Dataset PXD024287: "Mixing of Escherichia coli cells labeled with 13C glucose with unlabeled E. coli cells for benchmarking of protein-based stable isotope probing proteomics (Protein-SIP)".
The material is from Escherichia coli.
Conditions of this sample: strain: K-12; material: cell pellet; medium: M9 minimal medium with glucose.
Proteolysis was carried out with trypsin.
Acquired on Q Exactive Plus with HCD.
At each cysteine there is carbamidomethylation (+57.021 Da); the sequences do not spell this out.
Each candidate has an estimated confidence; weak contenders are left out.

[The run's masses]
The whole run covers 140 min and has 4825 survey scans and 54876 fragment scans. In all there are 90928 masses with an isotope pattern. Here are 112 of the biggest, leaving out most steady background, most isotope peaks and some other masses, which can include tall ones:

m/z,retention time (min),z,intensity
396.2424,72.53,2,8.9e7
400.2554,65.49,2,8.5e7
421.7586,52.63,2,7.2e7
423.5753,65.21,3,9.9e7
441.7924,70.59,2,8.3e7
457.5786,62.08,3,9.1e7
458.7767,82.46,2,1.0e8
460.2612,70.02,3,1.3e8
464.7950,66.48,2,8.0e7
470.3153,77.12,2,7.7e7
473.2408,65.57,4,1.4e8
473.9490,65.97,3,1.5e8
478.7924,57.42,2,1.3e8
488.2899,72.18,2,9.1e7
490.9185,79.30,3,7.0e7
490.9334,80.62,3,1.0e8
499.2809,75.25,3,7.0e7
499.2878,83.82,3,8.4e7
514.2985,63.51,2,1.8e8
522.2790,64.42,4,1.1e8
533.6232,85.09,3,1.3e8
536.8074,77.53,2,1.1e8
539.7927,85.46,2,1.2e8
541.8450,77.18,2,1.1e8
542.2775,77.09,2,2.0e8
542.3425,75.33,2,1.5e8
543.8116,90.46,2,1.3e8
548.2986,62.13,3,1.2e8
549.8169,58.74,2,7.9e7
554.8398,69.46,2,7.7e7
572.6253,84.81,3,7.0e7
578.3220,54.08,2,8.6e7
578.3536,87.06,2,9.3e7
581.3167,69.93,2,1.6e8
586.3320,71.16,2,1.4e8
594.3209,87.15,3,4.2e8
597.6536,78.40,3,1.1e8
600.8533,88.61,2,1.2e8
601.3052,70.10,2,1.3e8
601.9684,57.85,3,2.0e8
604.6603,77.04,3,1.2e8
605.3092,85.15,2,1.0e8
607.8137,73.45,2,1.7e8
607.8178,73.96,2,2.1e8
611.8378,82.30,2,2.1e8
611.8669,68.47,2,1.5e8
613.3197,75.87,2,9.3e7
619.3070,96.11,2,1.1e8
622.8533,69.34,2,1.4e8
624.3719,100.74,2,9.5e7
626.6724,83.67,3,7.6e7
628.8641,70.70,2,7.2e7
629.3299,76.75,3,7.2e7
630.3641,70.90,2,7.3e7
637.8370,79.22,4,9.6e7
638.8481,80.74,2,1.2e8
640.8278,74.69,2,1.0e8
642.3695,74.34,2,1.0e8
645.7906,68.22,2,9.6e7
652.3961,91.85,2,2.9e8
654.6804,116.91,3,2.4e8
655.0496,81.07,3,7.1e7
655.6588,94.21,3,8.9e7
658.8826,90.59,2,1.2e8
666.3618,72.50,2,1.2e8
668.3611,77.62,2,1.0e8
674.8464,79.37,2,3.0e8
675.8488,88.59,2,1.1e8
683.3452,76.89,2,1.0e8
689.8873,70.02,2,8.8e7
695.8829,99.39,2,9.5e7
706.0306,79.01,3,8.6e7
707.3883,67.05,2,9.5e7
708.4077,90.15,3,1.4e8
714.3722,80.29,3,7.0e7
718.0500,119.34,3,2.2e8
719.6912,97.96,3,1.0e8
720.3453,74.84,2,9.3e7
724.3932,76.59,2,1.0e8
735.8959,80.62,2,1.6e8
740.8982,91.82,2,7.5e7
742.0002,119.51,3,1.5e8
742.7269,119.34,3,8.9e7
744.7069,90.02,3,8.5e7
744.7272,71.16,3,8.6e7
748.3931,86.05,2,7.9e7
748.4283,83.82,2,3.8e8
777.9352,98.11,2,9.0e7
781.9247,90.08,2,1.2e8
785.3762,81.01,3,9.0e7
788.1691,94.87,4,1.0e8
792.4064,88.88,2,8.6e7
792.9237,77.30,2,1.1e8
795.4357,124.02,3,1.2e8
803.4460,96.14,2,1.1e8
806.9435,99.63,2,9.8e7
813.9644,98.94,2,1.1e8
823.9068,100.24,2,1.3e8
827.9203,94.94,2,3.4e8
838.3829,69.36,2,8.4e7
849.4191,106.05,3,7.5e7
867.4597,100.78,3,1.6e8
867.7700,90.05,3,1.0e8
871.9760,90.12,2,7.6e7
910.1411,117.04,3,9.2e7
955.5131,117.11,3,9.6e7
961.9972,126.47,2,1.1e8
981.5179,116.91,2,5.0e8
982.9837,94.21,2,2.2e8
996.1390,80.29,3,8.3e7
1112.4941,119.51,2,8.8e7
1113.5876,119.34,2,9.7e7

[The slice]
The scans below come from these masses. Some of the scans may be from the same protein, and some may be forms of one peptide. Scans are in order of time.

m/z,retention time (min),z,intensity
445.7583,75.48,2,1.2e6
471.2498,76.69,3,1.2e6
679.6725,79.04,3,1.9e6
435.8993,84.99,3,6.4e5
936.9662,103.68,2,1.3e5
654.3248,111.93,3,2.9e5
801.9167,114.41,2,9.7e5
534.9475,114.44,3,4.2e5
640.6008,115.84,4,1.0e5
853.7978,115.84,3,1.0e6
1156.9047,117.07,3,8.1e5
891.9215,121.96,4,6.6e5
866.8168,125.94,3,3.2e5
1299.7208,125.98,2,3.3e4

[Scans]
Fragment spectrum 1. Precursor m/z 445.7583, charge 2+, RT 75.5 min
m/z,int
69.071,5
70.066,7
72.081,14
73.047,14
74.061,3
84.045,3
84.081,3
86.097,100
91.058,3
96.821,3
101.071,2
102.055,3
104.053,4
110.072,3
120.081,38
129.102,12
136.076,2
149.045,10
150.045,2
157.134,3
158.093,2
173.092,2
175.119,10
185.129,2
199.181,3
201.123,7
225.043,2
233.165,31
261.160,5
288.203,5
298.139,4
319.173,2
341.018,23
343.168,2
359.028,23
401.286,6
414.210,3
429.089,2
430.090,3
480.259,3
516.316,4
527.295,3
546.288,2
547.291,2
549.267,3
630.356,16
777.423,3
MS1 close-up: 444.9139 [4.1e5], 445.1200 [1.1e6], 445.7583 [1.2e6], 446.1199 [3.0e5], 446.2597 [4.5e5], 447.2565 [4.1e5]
Peptide: IFNDLLR, probability 0.99
Fragment assignments: 175.119 is y1+, 288.203 is y2+, 401.286 is y3+, 516.316 is y4+, 630.356 is y5+, 777.423 is y6+, 261.160 is b2+, 158.093 is y1-NH3+, 233.165 is a2+, 86.097 is imm L/I, 120.081 is imm F

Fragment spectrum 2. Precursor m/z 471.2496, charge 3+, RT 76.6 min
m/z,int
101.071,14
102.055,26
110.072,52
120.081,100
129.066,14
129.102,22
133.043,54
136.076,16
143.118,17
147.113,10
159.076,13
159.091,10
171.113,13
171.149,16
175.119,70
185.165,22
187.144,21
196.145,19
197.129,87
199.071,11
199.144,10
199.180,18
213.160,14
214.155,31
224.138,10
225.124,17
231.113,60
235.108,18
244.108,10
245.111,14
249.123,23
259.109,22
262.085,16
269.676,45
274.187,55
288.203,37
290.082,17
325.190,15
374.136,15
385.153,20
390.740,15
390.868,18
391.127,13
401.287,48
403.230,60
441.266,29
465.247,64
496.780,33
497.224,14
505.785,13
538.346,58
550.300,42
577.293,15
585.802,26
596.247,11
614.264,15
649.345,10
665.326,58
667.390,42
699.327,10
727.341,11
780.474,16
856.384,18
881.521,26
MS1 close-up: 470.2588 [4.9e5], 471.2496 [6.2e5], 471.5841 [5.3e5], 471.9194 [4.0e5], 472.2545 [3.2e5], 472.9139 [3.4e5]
Peptide: QLCETLEHLIR, probability 0.99
Fragment assignments: 175.119 is y1+, 288.203 is y2+, 401.287 is y3+, 538.346 is y4+, 269.676 is y4++, 667.390 is y5+, 780.474 is y6+, 390.740 is y6++, 881.521 is y7+, 441.266 is y7++, 505.785 is y8++, 585.802 is y9++, 390.868 is y9+++, 325.190 is y5-H2O++, 496.780 is y8-H2O++, 577.293 is y9-NH3++, 224.138 is b2-H2O+, 225.124 is b2-NH3+, 385.153 is b3-NH3+, 614.264 is b5-H2O+, 727.341 is b6-H2O+, 856.384 is b7-H2O+, 497.224 is b8-H2O++, 101.071 is a1+, 214.155 is a2+, 465.247 is parent-H2O+++, 262.085 is int(CE-CO), 290.082 is int(CE), 391.127 is int(CET), 102.055 is imm E, 110.072 is imm H, 133.043 is imm C(cam)

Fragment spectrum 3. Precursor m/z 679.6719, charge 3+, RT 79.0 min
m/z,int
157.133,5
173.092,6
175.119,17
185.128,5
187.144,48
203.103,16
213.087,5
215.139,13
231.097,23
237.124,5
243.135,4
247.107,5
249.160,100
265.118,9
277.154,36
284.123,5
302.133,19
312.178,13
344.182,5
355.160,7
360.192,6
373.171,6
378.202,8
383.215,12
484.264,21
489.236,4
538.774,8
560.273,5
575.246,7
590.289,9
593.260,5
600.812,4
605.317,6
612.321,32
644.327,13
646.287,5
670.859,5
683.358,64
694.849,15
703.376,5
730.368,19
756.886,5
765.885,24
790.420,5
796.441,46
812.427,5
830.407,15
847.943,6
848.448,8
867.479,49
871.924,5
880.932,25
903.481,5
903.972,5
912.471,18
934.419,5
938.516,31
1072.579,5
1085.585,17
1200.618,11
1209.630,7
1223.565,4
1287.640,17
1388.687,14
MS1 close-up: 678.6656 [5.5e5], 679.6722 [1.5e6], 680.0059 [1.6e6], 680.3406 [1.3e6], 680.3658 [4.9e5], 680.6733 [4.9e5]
Peptide: LYTEAATSDFAALAQTAHR, probability 0.99
Fragment assignments: 175.119 is y1+, 312.178 is y2+, 383.215 is y3+, 484.264 is y4+, 612.321 is y5+, 683.358 is y6+, 796.441 is y7+, 867.479 is y8+, 938.516 is y9+, 1085.585 is y10+, 1200.618 is y11+, 600.812 is y11++, 1287.640 is y12+, 644.327 is y12++, 1388.687 is y13+, 694.849 is y13++, 730.368 is y14++, 765.885 is y15++, 830.407 is y16++, 880.932 is y17++, 277.154 is b2+, 378.202 is b3+, 756.886 is y15-H2O++, 871.924 is y17-H2O++, 360.192 is b3-H2O+, 489.236 is b4-H2O+, 560.273 is b5-H2O+, 934.419 is b9-H2O+, 1223.565 is b12-H2O+, 249.160 is a2+, 157.133 is int(AL-CO), 173.092 is int(AT), 185.128 is int(AL), 203.103 is int(TE-CO), 213.087 is int(TE-H2O), 231.097 is int(TE), 237.124 is int(YT-CO), 247.107 is int(YT-H2O), 265.118 is int(YT), 284.123 is int(TEA-H2O), 302.133 is int(TEA), 373.171 is int(TEAA)

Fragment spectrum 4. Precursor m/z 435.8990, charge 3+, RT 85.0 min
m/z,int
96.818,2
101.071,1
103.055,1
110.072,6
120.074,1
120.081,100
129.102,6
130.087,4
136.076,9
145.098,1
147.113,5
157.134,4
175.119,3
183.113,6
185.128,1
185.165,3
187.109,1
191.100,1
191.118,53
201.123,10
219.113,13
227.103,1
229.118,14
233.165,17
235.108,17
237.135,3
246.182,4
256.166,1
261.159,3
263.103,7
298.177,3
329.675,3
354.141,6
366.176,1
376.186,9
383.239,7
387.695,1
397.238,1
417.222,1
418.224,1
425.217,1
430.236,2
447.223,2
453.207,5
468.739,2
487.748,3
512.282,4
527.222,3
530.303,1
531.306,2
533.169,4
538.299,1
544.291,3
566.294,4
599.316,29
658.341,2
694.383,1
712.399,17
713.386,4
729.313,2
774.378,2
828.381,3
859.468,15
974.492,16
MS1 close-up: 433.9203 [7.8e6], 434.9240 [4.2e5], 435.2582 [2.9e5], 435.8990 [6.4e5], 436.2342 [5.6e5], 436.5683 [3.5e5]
Peptide: AFIDFLSEHVK, probability 0.99
Fragment assignments: 147.113 is y1+, 246.182 is y2+, 383.239 is y3+, 512.282 is y4+, 599.316 is y5+, 712.399 is y6+, 859.468 is y7+, 430.236 is y7++, 974.492 is y8+, 487.748 is y8++, 544.291 is y9++, 219.113 is b2+, 447.223 is b4+, 129.102 is y1-H2O+, 130.087 is y1-NH3+, 694.383 is y6-H2O+, 191.118 is a2+, 183.113 is int(LS-H2O), 201.123 is int(LS), 229.118 is int(ID), 233.165 is int(FI-CO), 235.108 is int(DF-CO), 237.135 is int(HV), 261.159 is int(FI), 263.103 is int(DF), 354.141 is int(SEH), 366.176 is int(EHV), 376.186 is int(FID), 453.207 is int(SEHV), 110.072 is imm H, 120.081 is imm F

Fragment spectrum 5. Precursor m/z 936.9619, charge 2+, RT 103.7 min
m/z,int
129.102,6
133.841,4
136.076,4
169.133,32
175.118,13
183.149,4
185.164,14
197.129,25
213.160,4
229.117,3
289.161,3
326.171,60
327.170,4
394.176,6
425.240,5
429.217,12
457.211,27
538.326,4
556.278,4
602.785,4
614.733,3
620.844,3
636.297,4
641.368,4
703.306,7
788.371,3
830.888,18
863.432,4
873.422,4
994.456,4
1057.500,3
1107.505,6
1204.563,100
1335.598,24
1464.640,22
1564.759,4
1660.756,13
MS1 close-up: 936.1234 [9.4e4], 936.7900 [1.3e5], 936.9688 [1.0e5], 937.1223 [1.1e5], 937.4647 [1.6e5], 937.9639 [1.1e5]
Peptide: VLPVEMPFSAVYYSDR, probability 0.99
Fragment assignments: 175.118 is y1+, 703.306 is y5+, 873.422 is y7+, 1107.505 is y9+, 1204.563 is y10+, 602.785 is y10++, 1335.598 is y11+, 1464.640 is y12+, 1660.756 is y14+, 830.888 is y14++, 213.160 is b2+, 538.326 is b5+, 185.164 is a2+, 169.133 is int(PV-CO), 197.129 is int(PV), 229.117 is int(VE), 326.171 is int(PVE), 457.211 is int(PVEM), 136.076 is imm Y

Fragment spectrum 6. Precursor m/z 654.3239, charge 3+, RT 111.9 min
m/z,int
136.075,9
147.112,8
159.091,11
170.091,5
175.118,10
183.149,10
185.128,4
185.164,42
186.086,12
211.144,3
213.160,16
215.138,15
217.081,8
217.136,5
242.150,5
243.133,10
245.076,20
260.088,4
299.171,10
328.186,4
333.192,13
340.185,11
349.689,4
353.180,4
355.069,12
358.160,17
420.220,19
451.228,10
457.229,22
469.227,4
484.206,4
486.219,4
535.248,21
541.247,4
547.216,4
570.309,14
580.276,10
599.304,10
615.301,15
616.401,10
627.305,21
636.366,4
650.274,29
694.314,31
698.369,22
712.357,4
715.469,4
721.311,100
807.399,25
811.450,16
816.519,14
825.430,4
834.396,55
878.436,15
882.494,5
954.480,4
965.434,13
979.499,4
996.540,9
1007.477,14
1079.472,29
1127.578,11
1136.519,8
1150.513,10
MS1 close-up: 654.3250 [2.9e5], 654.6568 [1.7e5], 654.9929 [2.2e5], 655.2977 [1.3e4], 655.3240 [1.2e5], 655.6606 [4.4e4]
Peptide: LVDEIQLANMLADDSWK, probability 0.90
Fragment assignments: 147.112 is y1+, 333.192 is y2+, 420.220 is y3+, 535.248 is y4+, 650.274 is y5+, 721.311 is y6+, 834.396 is y7+, 965.434 is y8+, 1079.472 is y9+, 1150.513 is y10+, 213.160 is b2+, 328.186 is b3+, 457.229 is b4+, 570.309 is b5+, 698.369 is b6+, 811.450 is b7+, 882.494 is b8+, 996.540 is b9+, 1127.578 is b10+, 979.499 is b9-NH3+, 185.164 is a2+, 185.128 is int(LA), 186.086 is int(AN), 217.081 is int(DE-CO), 242.150 is int(IQ), 245.076 is int(DE), 299.171 is int(LAN), 358.160 is int(DEI), 486.219 is int(DEIQ), 159.091 is imm W
Apparently also in the isolation window: LESGDLPLEEALNEFER (3+, m/z 654.32): 175.118 is y1+, 243.133 is b2+, 451.228 is y3+, 694.314 is y5+, 807.399 is y6+, 825.430 is b8+, 878.436 is y7+, 1007.477 is y8+, 1136.519 is y9+

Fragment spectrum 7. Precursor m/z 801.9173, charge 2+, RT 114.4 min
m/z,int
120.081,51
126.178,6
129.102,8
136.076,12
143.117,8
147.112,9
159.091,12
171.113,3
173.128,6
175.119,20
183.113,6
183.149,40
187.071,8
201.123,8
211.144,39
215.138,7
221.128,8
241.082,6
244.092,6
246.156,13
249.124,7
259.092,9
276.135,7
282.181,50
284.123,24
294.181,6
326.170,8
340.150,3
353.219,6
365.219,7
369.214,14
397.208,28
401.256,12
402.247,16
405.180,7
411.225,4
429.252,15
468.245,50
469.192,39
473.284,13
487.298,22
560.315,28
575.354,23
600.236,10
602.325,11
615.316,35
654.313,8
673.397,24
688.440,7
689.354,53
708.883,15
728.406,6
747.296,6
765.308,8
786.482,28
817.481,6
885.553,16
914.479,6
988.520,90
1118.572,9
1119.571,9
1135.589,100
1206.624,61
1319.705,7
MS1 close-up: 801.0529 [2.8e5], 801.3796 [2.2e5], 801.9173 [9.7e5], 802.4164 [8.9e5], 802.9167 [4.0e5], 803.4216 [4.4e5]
Peptide: ADPLAFWLSDQLAR, probability 0.99
Fragment assignments: 175.119 is y1+, 246.156 is y2+, 487.298 is y4+, 602.325 is y5+, 689.354 is y6+, 988.520 is y8+, 1135.589 is y9+, 1206.624 is y10+, 1319.705 is y11+, 708.883 is y12++, 187.071 is b2+, 284.123 is b3+, 397.208 is b4+, 468.245 is b5+, 615.316 is b6+, 914.479 is b8+, 369.214 is a4+, 173.128 is int(LS-CO), 183.113 is int(LS-H2O), 183.149 is int(PL-CO), 201.123 is int(LS), 211.144 is int(PL), 244.092 is int(DQ), 282.181 is int(PLA), 326.170 is int(DPL), 429.252 is int(PLAF), 120.081 is imm F, 159.091 is imm W

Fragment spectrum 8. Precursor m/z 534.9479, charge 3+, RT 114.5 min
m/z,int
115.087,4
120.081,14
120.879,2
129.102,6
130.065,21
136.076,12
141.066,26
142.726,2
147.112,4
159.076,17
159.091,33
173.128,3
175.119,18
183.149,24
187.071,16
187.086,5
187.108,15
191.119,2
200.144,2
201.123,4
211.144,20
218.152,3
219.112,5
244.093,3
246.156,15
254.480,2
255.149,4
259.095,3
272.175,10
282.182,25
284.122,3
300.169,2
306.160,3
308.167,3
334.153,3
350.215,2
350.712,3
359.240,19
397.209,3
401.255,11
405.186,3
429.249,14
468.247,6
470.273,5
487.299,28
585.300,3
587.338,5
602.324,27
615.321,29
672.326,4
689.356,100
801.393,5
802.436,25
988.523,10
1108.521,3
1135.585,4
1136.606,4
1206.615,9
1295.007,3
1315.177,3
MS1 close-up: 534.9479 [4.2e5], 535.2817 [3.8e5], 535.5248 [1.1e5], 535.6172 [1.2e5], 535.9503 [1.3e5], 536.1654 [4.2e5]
The same neutral mass as scan 7, in a different charge state and at about the same time. Shared peaks include scan 7's y1+, y2+, y4+, y5+, y6+, y8+, y9+ and y10+.
Peptide: ADPLAFWLSDQLAR, probability 0.99
Fragment assignments: 175.119 is y1+, 246.156 is y2+, 359.240 is y3+, 487.299 is y4+, 602.324 is y5+, 689.356 is y6+, 802.436 is y7+, 988.523 is y8+, 1135.585 is y9+, 1206.615 is y10+, 187.071 is b2+, 284.122 is b3+, 397.209 is b4+, 468.247 is b5+, 615.321 is b6+, 801.393 is b7+, 470.273 is y4-NH3+, 585.300 is y5-NH3+, 672.326 is y6-NH3+, 159.076 is a2+, 173.128 is int(LS-CO), 183.149 is int(PL-CO), 191.119 is int(AF-CO), 201.123 is int(LS), 211.144 is int(PL), 219.112 is int(AF), 244.093 is int(DQ), 272.175 is int(WL-CO), 282.182 is int(PLA), 300.169 is int(WL), 306.160 is int(FW-CO), 334.153 is int(FW), 429.249 is int(PLAF), 120.081 is imm F, 159.091 is imm W

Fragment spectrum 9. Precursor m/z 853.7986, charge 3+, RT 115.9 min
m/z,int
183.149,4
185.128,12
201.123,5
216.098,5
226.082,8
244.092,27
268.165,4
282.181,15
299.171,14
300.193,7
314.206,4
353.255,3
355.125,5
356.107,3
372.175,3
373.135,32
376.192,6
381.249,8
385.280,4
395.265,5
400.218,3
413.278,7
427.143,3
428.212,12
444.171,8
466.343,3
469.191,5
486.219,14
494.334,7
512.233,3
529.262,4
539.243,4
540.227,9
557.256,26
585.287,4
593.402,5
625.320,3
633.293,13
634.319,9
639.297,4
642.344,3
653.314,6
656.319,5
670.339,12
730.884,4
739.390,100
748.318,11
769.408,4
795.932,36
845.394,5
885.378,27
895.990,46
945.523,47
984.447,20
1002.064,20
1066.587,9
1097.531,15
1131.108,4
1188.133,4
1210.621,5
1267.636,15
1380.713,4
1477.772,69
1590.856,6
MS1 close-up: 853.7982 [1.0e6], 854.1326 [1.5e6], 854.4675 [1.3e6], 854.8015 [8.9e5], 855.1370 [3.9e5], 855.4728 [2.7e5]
Peptide: AINEEIVSLLPLGLLVHDQESNR, probability 0.99
Fragment assignments: 376.192 is y3+, 633.293 is y5+, 748.318 is y6+, 885.378 is y7+, 984.447 is y8+, 1097.531 is y9+, 1210.621 is y10+, 1267.636 is y11+, 634.319 is y11++, 1380.713 is y12+, 1477.772 is y13+, 739.390 is y13++, 1590.856 is y14+, 795.932 is y14++, 895.990 is y16++, 945.523 is y17++, 1002.064 is y18++, 1066.587 is y19++, 1131.108 is y20++, 1188.133 is y21++, 185.128 is b2+, 299.171 is b3+, 428.212 is b4+, 557.256 is b5+, 670.339 is b6+, 769.408 is b7+, 625.320 is y11-H2O++, 539.243 is b5-H2O+, 540.227 is b5-NH3+, 653.314 is b6-NH3+, 400.218 is a4+, 529.262 is a5+, 642.344 is a6+, 201.123 is int(SL), 216.098 is int(NE-CO), 226.082 is int(NE-H2O), 244.092 is int(NE), 268.165 is int(PLG), 282.181 is int(IVS-H2O), 300.193 is int(IVS), 314.206 is int(SLL), 355.125 is int(NEE-H2O), 372.175 is int(EEI), 373.135 is int(NEE), 381.249 is int(LPLG), 413.278 is int(IVSL), 486.219 is int(INEE), 494.334 is int(PLGLL), 593.402 is int(PLGLLV)

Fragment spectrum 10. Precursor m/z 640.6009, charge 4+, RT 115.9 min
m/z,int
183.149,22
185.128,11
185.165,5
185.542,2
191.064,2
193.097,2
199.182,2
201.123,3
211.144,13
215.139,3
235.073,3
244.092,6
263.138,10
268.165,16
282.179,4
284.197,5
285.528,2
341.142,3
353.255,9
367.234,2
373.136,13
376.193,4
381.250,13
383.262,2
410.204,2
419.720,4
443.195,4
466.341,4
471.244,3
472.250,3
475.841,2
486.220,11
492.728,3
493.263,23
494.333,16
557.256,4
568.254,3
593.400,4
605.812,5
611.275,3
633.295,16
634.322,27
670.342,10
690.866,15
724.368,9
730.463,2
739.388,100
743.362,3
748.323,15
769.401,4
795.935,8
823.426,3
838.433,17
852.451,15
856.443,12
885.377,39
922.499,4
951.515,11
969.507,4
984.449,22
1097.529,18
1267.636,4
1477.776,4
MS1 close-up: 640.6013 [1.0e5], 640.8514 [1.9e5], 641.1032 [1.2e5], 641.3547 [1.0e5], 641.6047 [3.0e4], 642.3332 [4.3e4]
The same neutral mass as scan 9, in a different charge state and at about the same time. Recurring here: scan 9's y7+, y8+, y9+, y11+, y11++, y13+, y13++ and y14++.
Peptide: AINEEIVSLLPLGLLVHDQESNR, probability 0.99
Fragment assignments: 376.193 is y3+, 633.295 is y5+, 748.323 is y6+, 885.377 is y7+, 443.195 is y7++, 984.449 is y8+, 492.728 is y8++, 1097.529 is y9+, 605.812 is y10++, 1267.636 is y11+, 634.322 is y11++, 690.866 is y12++, 1477.776 is y13+, 739.388 is y13++, 493.263 is y13+++, 795.935 is y14++, 185.128 is b2+, 557.256 is b5+, 670.342 is b6+, 769.401 is b7+, 856.443 is b8+, 410.204 is b4-H2O+, 838.433 is b8-H2O+, 951.515 is b9-H2O+, 183.149 is int(LP-CO), 201.123 is int(SL), 211.144 is int(LP), 244.092 is int(NE), 268.165 is int(PLG), 284.197 is int(LGL), 373.136 is int(NEE), 381.250 is int(LPLG), 471.244 is int(EEIV), 486.220 is int(INEE), 494.333 is int(PLGLL), 593.400 is int(PLGLLV)

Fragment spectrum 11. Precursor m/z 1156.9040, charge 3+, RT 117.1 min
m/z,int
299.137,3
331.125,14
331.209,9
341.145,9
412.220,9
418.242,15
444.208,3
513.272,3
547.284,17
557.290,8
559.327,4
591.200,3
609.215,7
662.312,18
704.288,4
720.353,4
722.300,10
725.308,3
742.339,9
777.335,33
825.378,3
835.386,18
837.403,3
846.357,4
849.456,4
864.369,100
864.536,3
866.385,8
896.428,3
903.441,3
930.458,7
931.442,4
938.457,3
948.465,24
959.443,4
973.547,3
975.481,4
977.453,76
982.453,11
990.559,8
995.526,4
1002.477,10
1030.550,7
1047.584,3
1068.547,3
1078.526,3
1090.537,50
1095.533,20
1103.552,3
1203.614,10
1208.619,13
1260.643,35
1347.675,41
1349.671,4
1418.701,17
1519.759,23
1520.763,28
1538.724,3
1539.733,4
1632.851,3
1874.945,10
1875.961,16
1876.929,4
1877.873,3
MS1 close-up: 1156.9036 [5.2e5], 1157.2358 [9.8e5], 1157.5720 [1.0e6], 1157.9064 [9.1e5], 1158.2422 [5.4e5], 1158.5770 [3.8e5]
Peptide: LISQDYDIFLTDNPSNLTASGLLLSDDESGVR, probability 0.99
Fragment assignments: 331.209 is y3+, 418.242 is y4+, 547.284 is y5+, 662.312 is y6+, 777.335 is y7+, 864.369 is y8+, 977.453 is y9+, 1090.537 is y10+, 1203.614 is y11+, 1260.643 is y12+, 1347.675 is y13+, 1418.701 is y14+, 1519.759 is y15+, 1632.851 is y16+, 557.290 is b5+, 720.353 is b6+, 835.386 is b7+, 948.465 is b8+, 1095.533 is b9+, 1208.619 is b10+, 1538.724 is b13+, 846.357 is y8-H2O+, 959.443 is y9-H2O+, 930.458 is b8-H2O+, 931.442 is b8-NH3+, 299.137 is int(NPS), 331.125 is int(SQD), 412.220 is int(PSNL), 444.208 is int(ISQD), 1520.763 is y15+ 13C, 1539.733 is b13+ 13C

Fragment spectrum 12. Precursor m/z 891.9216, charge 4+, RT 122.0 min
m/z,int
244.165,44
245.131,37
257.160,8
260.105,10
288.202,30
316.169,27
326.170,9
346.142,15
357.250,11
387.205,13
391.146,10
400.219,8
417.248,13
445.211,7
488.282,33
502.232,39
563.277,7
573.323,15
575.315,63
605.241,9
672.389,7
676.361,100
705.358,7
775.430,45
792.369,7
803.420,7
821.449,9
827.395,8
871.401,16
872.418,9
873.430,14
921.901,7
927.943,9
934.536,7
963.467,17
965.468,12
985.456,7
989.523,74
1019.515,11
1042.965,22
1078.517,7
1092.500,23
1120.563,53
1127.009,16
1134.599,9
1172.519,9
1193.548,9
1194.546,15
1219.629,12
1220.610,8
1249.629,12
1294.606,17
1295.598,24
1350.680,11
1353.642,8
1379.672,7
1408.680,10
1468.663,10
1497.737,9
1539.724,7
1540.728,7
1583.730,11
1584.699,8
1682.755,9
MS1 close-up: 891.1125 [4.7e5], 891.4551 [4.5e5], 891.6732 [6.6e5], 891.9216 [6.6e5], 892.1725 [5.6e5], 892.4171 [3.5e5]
Peptide: MLAADPEVEEEEERLLDDVCVMVDVTSAEIR selected as M+2, probability 0.99
Fragment assignments: 288.202 is y2+, 417.248 is y3+, 488.282 is y4+, 575.315 is y5+, 676.361 is y6+, 775.430 is y7+, 989.523 is y9+, 1120.563 is y10+, 1219.629 is y11+, 1379.672 is y12+, 245.131 is b2+, 316.169 is b3+, 387.205 is b4+, 502.232 is b5+, 827.395 is b8+, 871.401 is b15++, 927.943 is b16++, 985.456 is b17++, 1042.965 is b18++, 1092.500 is b19++, 1172.519 is b20++, 400.219 is y3-NH3+, 873.430 is y8-NH3+, 1295.598 is y22-NH3++, 260.105 is int(VC), 326.170 is int(PEV), 346.142 is int(MVD), 391.146 is int(CVM), 445.211 is int(VMVD)

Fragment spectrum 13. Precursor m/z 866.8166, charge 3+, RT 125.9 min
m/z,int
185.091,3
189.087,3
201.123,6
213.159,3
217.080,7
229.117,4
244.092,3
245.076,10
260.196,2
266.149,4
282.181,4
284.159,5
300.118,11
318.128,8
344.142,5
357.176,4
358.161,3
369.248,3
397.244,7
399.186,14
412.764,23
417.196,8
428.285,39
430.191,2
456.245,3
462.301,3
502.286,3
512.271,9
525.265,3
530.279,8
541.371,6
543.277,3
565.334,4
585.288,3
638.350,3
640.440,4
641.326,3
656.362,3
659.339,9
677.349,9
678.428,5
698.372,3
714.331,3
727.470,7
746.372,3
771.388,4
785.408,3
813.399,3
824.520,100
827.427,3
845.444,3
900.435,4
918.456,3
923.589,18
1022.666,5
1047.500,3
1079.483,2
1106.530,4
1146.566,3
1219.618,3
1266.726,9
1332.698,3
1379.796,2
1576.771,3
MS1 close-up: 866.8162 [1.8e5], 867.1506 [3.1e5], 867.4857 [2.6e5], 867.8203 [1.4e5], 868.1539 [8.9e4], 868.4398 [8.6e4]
Peptide: SETVLFSVQDLIDEVVPSVLPAIK, probability 0.99
Fragment assignments: 260.196 is y2+, 428.285 is y4+, 541.371 is y5+, 640.440 is y6+, 727.470 is y7+, 824.520 is y8+, 412.764 is y8++, 923.589 is y9+, 462.301 is y9++, 1022.666 is y10+, 1266.726 is y12+, 1379.796 is y13+, 217.080 is b2+, 318.128 is b3+, 417.196 is b4+, 530.279 is b5+, 677.349 is b6+, 1106.530 is b10+, 1219.618 is b11+, 1332.698 is b12+, 1576.771 is b14+, 300.118 is b3-H2O+, 399.186 is b4-H2O+, 512.271 is b5-H2O+, 659.339 is b6-H2O+, 746.372 is b7-H2O+, 845.444 is b8-H2O+, 189.087 is a2+, 502.286 is a5+, 185.091 is int(PS), 201.123 is int(TV), 213.159 is int(VL), 229.117 is int(DL), 244.092 is int(QD), 245.076 is int(DE), 266.149 is int(VPS-H2O), 282.181 is int(LPA), 284.159 is int(VPS), 344.142 is int(DEV), 357.176 is int(QDL), 358.161 is int(IDE), 397.244 is int(PSVL), 430.191 is int(SVQD), 456.245 is int(VQDL), 565.334 is int(PSVLPA)

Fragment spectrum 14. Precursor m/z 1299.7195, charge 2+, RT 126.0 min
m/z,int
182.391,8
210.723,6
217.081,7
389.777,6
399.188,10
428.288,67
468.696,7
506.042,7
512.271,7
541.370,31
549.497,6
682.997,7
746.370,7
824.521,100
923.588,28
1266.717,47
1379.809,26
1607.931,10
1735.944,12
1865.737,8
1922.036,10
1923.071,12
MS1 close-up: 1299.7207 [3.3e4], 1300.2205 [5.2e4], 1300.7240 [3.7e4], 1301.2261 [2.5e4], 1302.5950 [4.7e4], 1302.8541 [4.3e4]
The same neutral mass as scan 13, in a different charge state and at about the same time. Shared peaks include scan 13's b2+, y4+, y5+, y8+, y9+, y12+ and y13+.
Peptide: SETVLFSVQDLIDEVVPSVLPAIK, probability 0.90
Fragment assignments: 428.288 is y4+, 541.370 is y5+, 824.521 is y8+, 923.588 is y9+, 1266.717 is y12+, 1379.809 is y13+, 1607.931 is y15+, 217.081 is b2+, 399.188 is b4-H2O+, 512.271 is b5-H2O+, 746.370 is b7-H2O+

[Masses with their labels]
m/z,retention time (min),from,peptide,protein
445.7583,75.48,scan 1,IFNDLLR,queF
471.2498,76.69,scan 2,QLCETLEHLIR,rcsD
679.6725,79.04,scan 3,LYTEAATSDFAALAQTAHR,rcsD
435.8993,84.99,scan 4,AFIDFLSEHVK,yafC
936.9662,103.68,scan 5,VLPVEMPFSAVYYSDR,yafC
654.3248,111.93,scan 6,LVDEIQLANMLADDSWK,rcsD
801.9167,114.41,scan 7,ADPLAFWLSDQLAR,rcsD
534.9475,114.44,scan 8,ADPLAFWLSDQLAR,rcsD
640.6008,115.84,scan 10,AINEEIVSLLPLGLLVHDQESNR,rcsD
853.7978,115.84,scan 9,AINEEIVSLLPLGLLVHDQESNR,rcsD
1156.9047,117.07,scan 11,LISQDYDIFLTDNPSNLTASGLLLSDDESGVR,rcsD
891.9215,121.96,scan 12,MLAADPEVEEEEERLLDDVCVMVDVTSAEIR selected as M+2,rcsD
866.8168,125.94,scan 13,SETVLFSVQDLIDEVVPSVLPAIK,rcsD
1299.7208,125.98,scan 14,SETVLFSVQDLIDEVVPSVLPAIK,rcsD

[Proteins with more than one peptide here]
- Scans 2, 3, 6, 7, 8, 9, 10, 11, 12, 13 and 14: 8 peptides of Phosphotransferase RcsD (rcsD, P39838). These scans cover residues 355-377, 505-545, 639-652, 676-706, 727-758, 825-843 and 858-868 of its 890 residues.
- Scans 4 and 5: 2 peptides of Uncharacterized HTH-type transcriptional regulator YafC (yafC, P30864). These scans cover residues 261-276 and 284-294 of its 304 residues.